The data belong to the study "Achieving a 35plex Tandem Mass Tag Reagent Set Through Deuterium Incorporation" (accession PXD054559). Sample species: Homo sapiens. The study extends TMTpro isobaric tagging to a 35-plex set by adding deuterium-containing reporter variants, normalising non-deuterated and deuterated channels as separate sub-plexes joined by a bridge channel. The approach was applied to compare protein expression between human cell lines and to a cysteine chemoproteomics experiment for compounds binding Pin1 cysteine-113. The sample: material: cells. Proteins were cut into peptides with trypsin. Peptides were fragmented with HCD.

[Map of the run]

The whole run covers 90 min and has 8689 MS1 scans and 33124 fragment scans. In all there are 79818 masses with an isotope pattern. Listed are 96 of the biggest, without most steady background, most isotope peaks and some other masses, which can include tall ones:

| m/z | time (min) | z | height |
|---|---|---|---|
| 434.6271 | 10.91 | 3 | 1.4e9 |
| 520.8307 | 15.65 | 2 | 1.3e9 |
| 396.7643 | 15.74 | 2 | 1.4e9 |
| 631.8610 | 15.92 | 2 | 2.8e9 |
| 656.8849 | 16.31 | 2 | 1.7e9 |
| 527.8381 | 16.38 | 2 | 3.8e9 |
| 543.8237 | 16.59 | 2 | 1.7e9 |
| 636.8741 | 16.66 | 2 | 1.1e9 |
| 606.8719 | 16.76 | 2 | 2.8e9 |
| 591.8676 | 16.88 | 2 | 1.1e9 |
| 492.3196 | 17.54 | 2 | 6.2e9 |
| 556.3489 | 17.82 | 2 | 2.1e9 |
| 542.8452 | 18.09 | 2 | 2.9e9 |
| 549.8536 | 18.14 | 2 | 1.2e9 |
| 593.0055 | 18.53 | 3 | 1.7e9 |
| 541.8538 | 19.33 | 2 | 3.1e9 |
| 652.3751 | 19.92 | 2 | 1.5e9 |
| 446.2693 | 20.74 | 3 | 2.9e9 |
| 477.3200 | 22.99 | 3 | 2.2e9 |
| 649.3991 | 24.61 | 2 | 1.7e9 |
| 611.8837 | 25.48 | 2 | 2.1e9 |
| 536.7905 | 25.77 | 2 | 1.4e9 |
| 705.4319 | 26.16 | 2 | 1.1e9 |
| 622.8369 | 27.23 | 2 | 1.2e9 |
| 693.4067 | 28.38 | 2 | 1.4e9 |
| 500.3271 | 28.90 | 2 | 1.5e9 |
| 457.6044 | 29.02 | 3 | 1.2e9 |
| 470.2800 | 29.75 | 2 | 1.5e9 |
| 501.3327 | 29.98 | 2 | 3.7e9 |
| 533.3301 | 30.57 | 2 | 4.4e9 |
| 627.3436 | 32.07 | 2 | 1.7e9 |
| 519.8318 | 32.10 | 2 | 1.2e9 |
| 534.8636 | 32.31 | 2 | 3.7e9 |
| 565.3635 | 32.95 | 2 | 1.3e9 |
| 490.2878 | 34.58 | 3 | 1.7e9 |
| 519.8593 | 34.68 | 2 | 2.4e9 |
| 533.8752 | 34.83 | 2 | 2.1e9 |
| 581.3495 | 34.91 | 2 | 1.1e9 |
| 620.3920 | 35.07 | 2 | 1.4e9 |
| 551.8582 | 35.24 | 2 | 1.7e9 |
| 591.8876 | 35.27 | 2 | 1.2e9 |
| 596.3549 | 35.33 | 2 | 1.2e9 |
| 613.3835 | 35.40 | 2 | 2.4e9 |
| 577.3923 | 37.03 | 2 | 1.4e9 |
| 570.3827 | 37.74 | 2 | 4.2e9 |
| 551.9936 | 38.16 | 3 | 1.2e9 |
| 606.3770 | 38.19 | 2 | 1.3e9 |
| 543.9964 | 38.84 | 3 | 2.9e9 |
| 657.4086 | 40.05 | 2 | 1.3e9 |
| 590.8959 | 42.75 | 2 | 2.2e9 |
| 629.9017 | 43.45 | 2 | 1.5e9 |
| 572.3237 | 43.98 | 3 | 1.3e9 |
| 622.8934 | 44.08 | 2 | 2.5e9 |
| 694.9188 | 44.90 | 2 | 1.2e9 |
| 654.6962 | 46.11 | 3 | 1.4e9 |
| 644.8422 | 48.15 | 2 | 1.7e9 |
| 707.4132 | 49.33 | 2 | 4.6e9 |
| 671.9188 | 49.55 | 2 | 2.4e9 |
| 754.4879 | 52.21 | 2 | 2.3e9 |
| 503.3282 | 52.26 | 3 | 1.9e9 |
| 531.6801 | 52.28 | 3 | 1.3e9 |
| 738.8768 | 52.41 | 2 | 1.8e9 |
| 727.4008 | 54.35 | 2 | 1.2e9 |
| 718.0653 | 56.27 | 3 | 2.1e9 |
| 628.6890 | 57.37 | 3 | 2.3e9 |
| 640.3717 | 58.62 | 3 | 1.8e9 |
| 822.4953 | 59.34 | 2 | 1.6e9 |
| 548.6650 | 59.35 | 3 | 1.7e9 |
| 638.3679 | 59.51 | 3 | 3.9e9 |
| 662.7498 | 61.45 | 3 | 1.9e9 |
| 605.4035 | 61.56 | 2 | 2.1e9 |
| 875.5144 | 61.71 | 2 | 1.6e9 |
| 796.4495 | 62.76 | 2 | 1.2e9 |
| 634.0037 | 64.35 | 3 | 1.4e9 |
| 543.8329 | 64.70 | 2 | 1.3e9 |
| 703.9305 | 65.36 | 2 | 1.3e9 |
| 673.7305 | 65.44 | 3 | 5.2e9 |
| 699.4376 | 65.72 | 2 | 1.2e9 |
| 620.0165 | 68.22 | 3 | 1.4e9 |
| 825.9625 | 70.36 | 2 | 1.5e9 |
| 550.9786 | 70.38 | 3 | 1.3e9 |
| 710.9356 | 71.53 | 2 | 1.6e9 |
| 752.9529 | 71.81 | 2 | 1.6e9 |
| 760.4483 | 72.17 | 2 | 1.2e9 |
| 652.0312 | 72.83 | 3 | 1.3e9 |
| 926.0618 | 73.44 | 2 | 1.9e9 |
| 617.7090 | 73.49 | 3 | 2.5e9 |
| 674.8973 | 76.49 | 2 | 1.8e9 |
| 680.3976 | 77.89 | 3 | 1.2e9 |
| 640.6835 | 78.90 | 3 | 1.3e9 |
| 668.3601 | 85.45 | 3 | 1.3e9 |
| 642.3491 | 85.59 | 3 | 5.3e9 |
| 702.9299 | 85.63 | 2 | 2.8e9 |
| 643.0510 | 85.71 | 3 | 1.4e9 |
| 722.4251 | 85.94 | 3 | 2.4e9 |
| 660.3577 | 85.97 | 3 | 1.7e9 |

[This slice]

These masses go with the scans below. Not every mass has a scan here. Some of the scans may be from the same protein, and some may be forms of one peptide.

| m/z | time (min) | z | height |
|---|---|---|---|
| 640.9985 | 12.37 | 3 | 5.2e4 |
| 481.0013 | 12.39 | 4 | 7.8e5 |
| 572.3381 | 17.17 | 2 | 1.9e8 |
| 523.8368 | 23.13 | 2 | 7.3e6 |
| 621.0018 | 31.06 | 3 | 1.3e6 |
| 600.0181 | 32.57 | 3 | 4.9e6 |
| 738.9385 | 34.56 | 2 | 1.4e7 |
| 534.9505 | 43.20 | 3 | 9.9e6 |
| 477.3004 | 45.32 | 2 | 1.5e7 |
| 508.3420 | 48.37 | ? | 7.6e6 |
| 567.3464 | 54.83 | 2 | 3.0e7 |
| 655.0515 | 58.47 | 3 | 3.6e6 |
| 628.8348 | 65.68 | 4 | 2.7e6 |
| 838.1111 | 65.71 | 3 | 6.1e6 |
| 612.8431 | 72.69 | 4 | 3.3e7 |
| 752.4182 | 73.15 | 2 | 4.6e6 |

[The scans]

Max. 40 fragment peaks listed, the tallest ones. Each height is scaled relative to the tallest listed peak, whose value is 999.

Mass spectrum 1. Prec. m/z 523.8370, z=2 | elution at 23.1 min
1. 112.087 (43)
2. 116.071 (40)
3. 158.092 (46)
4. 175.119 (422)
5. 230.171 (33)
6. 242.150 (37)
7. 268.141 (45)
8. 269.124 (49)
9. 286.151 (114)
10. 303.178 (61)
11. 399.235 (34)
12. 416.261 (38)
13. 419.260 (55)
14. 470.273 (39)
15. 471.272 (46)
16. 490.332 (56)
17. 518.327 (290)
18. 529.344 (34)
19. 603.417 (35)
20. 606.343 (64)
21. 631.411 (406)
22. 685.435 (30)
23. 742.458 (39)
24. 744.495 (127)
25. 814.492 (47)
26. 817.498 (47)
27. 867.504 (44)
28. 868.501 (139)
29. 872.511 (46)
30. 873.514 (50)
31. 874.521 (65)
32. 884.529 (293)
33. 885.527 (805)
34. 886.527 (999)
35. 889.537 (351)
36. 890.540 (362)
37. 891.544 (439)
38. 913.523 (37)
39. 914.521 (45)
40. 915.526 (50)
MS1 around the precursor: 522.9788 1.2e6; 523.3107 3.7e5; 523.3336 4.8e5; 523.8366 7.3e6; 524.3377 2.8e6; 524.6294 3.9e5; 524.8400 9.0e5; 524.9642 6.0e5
Ions assigned: 175.119 (y1 +R), 303.178 (y2 +Q), 416.261 (y3 +I), 529.344 (y4 +L), 685.435 (y6 +GV), 419.260 (b2 +[+304.2071]-GG), 518.327 (b3 +V), 631.411 (b4 +L), 744.495 (b5 +I), 158.092 (y1-NH3), 286.151 (y2-NH3), 399.235 (y3-NH3), 490.332 (a3), 603.417 (a4), 112.087 (imm(R-NH3))
Candidate sequences:
#1 [+304.2071]-GGVLIQR, very strong
Protein: Receptor tyrosine-protein kinase erbB-2 (ERBB2, P04626)

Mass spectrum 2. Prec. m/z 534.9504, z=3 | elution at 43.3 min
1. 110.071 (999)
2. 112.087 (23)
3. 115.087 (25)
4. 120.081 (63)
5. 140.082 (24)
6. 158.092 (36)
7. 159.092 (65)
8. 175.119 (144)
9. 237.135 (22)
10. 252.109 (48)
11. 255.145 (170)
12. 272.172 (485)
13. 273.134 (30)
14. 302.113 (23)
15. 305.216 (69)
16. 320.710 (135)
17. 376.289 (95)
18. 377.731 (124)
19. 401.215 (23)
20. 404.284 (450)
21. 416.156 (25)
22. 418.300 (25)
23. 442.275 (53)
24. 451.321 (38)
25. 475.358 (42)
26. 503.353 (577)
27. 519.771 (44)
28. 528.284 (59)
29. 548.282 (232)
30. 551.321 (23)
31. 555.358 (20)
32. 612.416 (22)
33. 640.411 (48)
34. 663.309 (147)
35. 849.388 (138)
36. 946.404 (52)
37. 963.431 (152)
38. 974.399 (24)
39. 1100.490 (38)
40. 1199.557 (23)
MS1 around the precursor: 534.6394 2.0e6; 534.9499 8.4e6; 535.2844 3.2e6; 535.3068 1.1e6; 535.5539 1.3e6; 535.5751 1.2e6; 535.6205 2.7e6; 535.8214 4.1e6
Ions assigned: 175.119 (y1 +R), 272.172 (y2 +P), 401.215 (y3 +E), 548.282 (y4 +F), 663.309 (y5 +D), 849.388 (y6 +W), 963.431 (y7 +N), 1100.490 (y8 +H), 1199.557 (y9 +V), 404.284 (b1 +[+304.2071]-V), 503.353 (b2 +V), 640.411 (b3 +H), 320.710 (b3++), 377.731 (b4++ +N), 528.284 (b6++ +WD), 158.092 (y1-NH3), 255.145 (y2-NH3), 946.404 (y7-NH3), 519.771 (b6-NH3++), 376.289 (a1), 475.358 (a2), 612.416 (a3), 237.135 (int. VH), 252.109 (int. HN), 302.113 (int. WD), 416.156 (int. NWD), 110.071 (imm(H)), 112.087 (imm(R-NH3)), 120.081 (imm(F)), 159.092 (imm(W)), 305.216 (intact tag)
Candidate sequences:
#1 [+304.2071]-VVHNWDFEPR, very strong
Protein: Differentially expressed in FDCP 8 homolog (DEF8, Q6ZN54)

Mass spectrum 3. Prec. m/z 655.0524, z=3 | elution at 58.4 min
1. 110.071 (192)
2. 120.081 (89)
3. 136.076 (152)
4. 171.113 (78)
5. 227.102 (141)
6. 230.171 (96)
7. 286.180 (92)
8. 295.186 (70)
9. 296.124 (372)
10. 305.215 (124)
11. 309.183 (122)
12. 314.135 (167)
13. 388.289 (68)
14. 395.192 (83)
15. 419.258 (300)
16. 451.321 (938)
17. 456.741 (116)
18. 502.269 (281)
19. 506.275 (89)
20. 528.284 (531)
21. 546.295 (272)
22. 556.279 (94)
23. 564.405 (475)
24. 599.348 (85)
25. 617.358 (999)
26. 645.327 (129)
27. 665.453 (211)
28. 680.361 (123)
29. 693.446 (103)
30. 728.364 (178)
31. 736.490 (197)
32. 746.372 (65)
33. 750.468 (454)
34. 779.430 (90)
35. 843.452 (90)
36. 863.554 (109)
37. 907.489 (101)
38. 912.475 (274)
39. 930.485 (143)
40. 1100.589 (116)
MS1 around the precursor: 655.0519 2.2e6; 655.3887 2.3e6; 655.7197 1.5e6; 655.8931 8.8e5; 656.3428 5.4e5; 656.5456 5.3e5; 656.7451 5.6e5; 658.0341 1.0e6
Ions assigned: 451.321 (y1 +K[+304.2071]), 564.405 (y2 +L), 693.446 (y3 +E), 750.468 (y4 +G), 863.554 (y5 +I), 419.258 (b1 +[+304.2071]-N), 617.358 (b3 +PT), 843.452 (b5 +PE), 930.485 (b6 +S), 1100.589 (b8 +VA), 599.348 (b3-H2O), 912.475 (b6-H2O), 171.113 (int. VA), 227.102 (int. PE), 296.124 (int. PES-H2O), 314.135 (int. PES), 305.215 (intact tag)
Candidate sequences:
#1 [+304.2071]-NPTPESVAIGELK[+304.2071], very strong
Protein: Rho GTPase-activating protein 19 (ARHGAP19, Q14CB8)

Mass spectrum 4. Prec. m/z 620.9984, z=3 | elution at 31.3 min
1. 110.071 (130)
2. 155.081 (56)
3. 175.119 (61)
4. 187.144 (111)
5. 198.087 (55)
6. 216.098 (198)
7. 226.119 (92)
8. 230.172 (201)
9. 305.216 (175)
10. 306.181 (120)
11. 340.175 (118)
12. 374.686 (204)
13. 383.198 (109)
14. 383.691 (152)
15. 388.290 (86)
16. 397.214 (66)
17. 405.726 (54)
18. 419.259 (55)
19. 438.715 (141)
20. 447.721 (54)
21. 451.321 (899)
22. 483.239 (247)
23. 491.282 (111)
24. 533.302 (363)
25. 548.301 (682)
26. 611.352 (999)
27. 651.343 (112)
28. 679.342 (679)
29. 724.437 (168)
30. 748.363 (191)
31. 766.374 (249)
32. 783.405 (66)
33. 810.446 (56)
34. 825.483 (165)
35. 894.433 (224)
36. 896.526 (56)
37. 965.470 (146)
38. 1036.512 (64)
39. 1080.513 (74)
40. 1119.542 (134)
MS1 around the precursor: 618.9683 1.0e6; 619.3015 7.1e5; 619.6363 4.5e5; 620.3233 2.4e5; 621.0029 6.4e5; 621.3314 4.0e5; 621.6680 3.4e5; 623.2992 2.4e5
Ions assigned: 451.321 (y1 +K[+304.2071]), 611.352 (y2 +C[+57.0215]), 306.181 (y2++), 724.437 (y3 +I), 825.483 (y4 +T), 896.526 (y5 +A), 491.282 (b2 +[+304.2071]-GE), 548.301 (b3 +G), 679.342 (b4 +M), 766.374 (b5 +S), 894.433 (b6 +Q), 965.470 (b7 +A), 1036.512 (b8 +A), 748.363 (b5-H2O), 1119.542 (b9-H2O), 651.343 (a4), 198.087 (int. SQ-H2O), 216.098 (int. SQ), 305.216 (intact tag)
Candidate sequences:
#1 [+304.2071]-GEGMSQAATIC[+57.0215]K[+304.2071], very strong
Protein: Fumarylacetoacetase (FAH, P16930)

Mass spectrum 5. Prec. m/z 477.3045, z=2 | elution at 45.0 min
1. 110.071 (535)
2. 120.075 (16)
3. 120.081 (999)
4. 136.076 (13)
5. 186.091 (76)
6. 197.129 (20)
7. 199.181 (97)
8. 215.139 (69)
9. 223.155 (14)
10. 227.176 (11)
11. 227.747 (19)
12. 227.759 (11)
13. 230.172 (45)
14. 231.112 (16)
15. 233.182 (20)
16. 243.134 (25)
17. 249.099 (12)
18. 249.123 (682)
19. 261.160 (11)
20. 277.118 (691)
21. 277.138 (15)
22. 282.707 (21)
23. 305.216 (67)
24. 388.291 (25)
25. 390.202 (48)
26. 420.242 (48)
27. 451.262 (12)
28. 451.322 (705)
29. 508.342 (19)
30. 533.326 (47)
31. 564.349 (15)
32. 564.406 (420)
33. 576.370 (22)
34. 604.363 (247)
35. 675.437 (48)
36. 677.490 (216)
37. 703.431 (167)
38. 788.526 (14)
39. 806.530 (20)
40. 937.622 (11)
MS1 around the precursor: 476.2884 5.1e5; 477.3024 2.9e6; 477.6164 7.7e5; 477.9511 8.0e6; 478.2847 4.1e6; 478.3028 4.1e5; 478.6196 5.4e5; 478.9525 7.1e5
Ions assigned: no assignments
Candidate sequences: no peptide assigned

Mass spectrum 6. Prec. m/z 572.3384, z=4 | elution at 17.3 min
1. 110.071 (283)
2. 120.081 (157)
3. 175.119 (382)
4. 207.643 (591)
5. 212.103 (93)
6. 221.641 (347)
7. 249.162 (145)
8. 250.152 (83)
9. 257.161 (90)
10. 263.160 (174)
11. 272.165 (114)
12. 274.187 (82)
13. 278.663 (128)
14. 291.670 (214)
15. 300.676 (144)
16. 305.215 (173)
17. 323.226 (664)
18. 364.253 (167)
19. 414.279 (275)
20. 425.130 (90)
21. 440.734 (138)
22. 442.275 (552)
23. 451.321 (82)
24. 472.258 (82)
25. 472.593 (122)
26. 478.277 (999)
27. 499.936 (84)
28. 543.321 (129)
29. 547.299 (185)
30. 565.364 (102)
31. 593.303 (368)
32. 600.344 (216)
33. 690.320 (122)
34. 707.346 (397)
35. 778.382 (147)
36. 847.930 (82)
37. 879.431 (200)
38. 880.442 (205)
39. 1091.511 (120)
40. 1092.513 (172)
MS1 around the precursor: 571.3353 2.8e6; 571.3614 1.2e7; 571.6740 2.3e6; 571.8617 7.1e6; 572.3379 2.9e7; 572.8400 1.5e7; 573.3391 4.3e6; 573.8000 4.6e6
Ions assigned: no assignments
Candidate sequences: unknown

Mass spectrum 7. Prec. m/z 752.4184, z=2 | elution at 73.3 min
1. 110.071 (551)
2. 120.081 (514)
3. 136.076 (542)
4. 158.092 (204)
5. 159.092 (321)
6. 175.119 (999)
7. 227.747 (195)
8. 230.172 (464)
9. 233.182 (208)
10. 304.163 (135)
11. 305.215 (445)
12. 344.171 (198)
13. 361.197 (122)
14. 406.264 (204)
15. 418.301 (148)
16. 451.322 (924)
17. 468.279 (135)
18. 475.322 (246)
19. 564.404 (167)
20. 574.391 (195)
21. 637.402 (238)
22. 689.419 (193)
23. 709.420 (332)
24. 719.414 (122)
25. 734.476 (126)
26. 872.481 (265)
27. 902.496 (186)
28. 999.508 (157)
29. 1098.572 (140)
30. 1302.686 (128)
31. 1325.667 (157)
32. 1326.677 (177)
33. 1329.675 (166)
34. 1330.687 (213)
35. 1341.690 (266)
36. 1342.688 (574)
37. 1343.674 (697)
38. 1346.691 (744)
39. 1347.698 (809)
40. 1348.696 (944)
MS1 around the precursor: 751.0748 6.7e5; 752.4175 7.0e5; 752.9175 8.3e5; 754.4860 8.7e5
Ions assigned: 175.119 (y1 +R), 361.197 (y2 +W), 999.508 (y8), 1098.572 (y9 +V), 406.264 (b1 +[+304.2071]-T), 709.420 (b4 +VGF), 872.481 (b5 +Y), 158.092 (y1-NH3), 344.171 (y2-NH3), 304.163 (int. VGF), 120.081 (imm(F)), 136.076 (imm(Y)), 159.092 (imm(W)), 305.215 (intact tag)
Candidate sequences:
#1 [+304.2071]-TVGFYLGTWR, strong
Protein: tRNA (uracil-5-)-methyltransferase homolog B (TRMT2B, Q96GJ1)

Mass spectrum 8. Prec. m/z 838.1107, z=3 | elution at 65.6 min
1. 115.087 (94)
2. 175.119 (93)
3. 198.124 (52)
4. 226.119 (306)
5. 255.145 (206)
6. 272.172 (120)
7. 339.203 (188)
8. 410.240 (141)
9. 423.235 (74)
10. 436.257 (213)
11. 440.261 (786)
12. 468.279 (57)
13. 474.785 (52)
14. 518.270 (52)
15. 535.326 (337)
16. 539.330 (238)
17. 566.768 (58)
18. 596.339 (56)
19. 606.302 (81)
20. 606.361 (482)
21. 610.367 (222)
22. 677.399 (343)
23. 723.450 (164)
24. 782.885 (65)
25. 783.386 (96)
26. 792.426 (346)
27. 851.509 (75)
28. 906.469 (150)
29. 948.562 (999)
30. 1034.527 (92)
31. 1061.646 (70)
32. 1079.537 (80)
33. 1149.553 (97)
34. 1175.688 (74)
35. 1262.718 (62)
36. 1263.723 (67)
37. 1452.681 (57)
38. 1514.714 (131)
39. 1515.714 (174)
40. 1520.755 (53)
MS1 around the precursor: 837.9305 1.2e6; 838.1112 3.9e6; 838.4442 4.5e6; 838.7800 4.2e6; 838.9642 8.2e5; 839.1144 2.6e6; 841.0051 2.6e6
Ions assigned: 175.119 (y1 +R), 272.172 (y2 +P), 440.261 (y4 +PA), 539.330 (y5 +V), 610.367 (y6 +A), 723.450 (y7 +L), 851.509 (y8 +Q), 948.562 (y9 +P), 474.785 (y9++), 1061.646 (y10 +L), 1175.688 (y11 +N), 1262.718 (y12 +S), 436.257 (b1 +[+304.2071]-M), 535.326 (b2 +V), 606.361 (b3 +A), 677.399 (b4 +A), 792.426 (b5 +D), 906.469 (b6 +N), 1034.527 (b7 +Q), 1149.553 (b8 +D), 255.145 (y2-NH3), 423.235 (y4-NH3), 198.124 (int. PQ-CO), 226.119 (int. PQ), 339.203 (int. LPQ), 410.240 (int. PQLA), 1263.723 (y12 13C)
Candidate sequences:
#1 [+304.2071]-MVAADNQDTSNLPQLAVPAPR, very strong
Protein: Ankyrin repeat and KH domain-containing protein 1 (ANKHD1, Q8IWZ3)

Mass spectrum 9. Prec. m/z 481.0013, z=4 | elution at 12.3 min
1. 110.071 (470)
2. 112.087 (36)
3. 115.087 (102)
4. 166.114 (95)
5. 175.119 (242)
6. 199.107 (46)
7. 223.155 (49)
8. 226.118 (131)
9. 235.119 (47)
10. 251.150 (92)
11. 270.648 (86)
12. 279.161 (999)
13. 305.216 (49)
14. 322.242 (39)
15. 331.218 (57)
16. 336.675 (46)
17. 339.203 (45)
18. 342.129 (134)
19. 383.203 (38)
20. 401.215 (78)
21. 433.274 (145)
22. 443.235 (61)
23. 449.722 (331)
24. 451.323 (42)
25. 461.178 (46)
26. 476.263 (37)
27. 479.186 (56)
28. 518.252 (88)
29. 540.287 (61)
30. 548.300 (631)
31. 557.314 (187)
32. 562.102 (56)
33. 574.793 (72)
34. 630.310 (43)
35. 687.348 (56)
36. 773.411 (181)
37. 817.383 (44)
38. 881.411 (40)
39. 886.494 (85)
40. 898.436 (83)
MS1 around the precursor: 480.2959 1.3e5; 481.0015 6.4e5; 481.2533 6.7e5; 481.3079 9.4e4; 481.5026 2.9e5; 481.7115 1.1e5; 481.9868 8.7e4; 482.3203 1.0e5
Ions assigned: 175.119 (y1 +R), 331.218 (y2 +R), 166.114 (y2++), 557.314 (y4 +PE), 279.161 (y4++), 336.675 (y5++ +D), 898.436 (y7 +PE), 449.722 (y7++), 518.252 (y8++ +H), 574.793 (y9++ +L), 687.348 (y11++ +PQ), 433.274 (b1 +[+304.2071]-Q), 548.300 (b2 +D), 773.411 (b4 +PQ), 886.494 (b5 +L), 443.235 (y3-NH3), 540.287 (y4-NH3), 270.648 (y4-NH3++), 881.411 (y7-NH3), 630.310 (y10-NH3++), 223.155 (int. LH-CO), 226.118 (int. PQ), 235.119 (int. HP), 251.150 (int. LH), 339.203 (int. PQL), 342.129 (int. PED), 383.203 (int. PER), 476.263 (int. PQLH), 479.186 (int. HPED), 110.071 (imm(H)), 112.087 (imm(R-NH3)), 305.216 (intact tag)
Candidate sequences:
#1 [+304.2071]-QDPQLHPEDPERR, very strong
Protein: Large ribosomal subunit protein bL28m (MRPL28, Q13084)

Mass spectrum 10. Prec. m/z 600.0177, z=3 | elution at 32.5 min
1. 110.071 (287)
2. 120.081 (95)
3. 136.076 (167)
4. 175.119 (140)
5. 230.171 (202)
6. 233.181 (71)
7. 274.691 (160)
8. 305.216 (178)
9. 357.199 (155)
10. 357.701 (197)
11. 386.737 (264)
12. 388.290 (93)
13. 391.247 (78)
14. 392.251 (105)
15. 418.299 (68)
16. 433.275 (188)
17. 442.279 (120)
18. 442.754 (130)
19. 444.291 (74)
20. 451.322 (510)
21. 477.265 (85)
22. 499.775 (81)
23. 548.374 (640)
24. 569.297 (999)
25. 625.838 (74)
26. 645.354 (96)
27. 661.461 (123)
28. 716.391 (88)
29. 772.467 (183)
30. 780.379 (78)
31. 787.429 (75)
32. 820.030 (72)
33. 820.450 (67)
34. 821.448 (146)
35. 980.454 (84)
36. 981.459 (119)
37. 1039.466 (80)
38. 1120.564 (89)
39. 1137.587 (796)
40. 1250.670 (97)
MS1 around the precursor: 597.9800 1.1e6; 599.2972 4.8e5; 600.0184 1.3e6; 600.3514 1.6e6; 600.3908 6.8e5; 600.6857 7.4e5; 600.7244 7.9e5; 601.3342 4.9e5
Ions assigned: 451.322 (y1 +K[+304.2071]), 548.374 (y2 +P), 274.691 (y2++), 661.461 (y3 +I), 772.467 (b4), 386.737 (b4++), 1137.587 (b7 +SYD), 569.297 (b7++), 1250.670 (b8 +I), 625.838 (b8++), 1120.564 (b7-NH3), 136.076 (imm(Y)), 305.216 (intact tag)
Candidate sequences:
#1 [+304.2071]-RPVDSYDIPK[+304.2071], strong
Protein: LIM domain only protein 7 (LMO7, Q8WWI1)

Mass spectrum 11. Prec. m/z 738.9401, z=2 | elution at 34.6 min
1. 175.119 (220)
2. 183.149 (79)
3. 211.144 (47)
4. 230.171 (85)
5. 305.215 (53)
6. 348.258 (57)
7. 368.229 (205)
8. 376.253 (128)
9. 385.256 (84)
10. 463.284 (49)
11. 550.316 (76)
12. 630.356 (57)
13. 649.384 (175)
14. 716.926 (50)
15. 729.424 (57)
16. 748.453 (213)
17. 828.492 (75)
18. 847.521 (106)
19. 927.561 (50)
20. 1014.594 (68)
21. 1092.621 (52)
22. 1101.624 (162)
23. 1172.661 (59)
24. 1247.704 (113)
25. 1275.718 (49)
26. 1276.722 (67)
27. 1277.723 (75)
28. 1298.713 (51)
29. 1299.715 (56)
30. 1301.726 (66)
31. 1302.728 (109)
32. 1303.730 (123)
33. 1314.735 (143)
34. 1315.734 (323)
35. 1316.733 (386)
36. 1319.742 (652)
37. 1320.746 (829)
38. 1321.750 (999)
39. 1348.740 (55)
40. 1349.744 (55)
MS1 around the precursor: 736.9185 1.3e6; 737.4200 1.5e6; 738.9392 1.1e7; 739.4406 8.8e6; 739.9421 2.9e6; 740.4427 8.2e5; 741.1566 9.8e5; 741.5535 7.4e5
Ions assigned: 175.119 (y1 +R), 385.256 (y3 +PI), 630.356 (y6 +SGT), 729.424 (y7 +V), 828.492 (y8 +V), 927.561 (y9 +V), 1014.594 (y10 +S), 1101.624 (y11 +S), 376.253 (b1 +[+304.2071]-A), 463.284 (b2 +S), 550.316 (b3 +S), 649.384 (b4 +V), 748.453 (b5 +V), 847.521 (b6 +V), 1092.621 (b9 +SGT), 368.229 (y3-NH3), 348.258 (a1), 305.215 (intact tag)
Candidate sequences:
#1 [+304.2071]-ASSVVVSGTPIR, very strong
Protein: Fumarylacetoacetase (FAH, P16930)

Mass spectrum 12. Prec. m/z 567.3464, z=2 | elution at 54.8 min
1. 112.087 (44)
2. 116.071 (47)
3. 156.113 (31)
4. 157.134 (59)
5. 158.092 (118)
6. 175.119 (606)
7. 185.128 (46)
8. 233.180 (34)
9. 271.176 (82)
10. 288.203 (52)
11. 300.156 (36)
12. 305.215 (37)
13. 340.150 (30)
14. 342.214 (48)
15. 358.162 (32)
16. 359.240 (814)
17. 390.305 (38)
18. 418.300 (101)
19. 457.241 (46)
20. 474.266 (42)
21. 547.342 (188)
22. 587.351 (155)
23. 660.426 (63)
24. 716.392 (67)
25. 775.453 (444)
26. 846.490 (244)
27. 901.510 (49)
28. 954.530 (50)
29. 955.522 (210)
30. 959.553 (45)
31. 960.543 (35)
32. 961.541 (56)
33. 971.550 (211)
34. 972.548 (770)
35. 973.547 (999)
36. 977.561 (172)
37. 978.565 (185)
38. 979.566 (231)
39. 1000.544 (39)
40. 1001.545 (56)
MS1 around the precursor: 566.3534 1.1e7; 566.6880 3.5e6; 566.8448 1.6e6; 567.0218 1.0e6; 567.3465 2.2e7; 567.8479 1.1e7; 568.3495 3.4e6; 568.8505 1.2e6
Ions assigned: 175.119 (y1 +R), 288.203 (y2 +L), 359.240 (y3 +A), 474.266 (y4 +D), 587.351 (y5 +L), 716.392 (y6 +E), 418.300 (b1 +[+304.2071]-L), 547.342 (b2 +E), 660.426 (b3 +L), 775.453 (b4 +D), 846.490 (b5 +A), 158.092 (y1-NH3), 271.176 (y2-NH3), 342.214 (y3-NH3), 457.241 (y4-NH3), 390.305 (a1), 157.134 (int. AL-CO), 185.128 (int. AL), 300.156 (int. LDA), 340.150 (int. ELD-H2O), 358.162 (int. ELD), 112.087 (imm(R-NH3)), 305.215 (intact tag)
Candidate sequences:
#1 [+304.2071]-LELDALR, very strong
Protein: Transcription factor MafG (MAFG, O15525) (or a close relative)

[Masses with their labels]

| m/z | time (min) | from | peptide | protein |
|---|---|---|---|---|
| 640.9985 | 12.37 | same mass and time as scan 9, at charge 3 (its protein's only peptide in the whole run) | [+304.2071]-QDPQLHPEDPERR | MRPL28 (rests on one peptide) |
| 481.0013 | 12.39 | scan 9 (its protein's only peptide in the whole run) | [+304.2071]-QDPQLHPEDPERR | MRPL28 (rests on one peptide) |
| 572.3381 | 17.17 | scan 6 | unlabelled | - |
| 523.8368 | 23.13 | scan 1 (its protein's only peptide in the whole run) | [+304.2071]-GGVLIQR | ERBB2 (rests on one peptide) |
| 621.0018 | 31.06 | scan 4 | [+304.2071]-GEGMSQAATIC[+57.0215]K[+304.2071] | FAH |
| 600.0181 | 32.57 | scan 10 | [+304.2071]-RPVDSYDIPK[+304.2071] | LMO7 |
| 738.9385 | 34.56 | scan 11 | [+304.2071]-ASSVVVSGTPIR | FAH |
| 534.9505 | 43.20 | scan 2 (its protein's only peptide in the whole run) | [+304.2071]-VVHNWDFEPR | DEF8 (rests on one peptide) |
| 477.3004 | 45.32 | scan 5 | unlabelled | - |
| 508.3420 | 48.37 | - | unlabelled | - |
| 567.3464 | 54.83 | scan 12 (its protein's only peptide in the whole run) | [+304.2071]-LELDALR | MAFG (or a close relative) (rests on one peptide) |
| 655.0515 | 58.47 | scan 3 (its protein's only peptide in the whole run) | [+304.2071]-NPTPESVAIGELK[+304.2071] | ARHGAP19 (rests on one peptide) |
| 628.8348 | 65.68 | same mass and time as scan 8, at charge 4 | [+304.2071]-MVAADNQDTSNLPQLAVPAPR | ANKHD1 |
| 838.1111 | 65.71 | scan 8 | [+304.2071]-MVAADNQDTSNLPQLAVPAPR | ANKHD1 |
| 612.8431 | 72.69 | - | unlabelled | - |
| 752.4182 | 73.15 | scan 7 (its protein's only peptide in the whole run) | [+304.2071]-TVGFYLGTWR | TRMT2B (rests on one peptide) |

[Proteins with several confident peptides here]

- Scans 4 and 11: 2 peptides of Fumarylacetoacetase (FAH, P16930). These scans cover residues 163-174 and 305-316 of its 419 residues.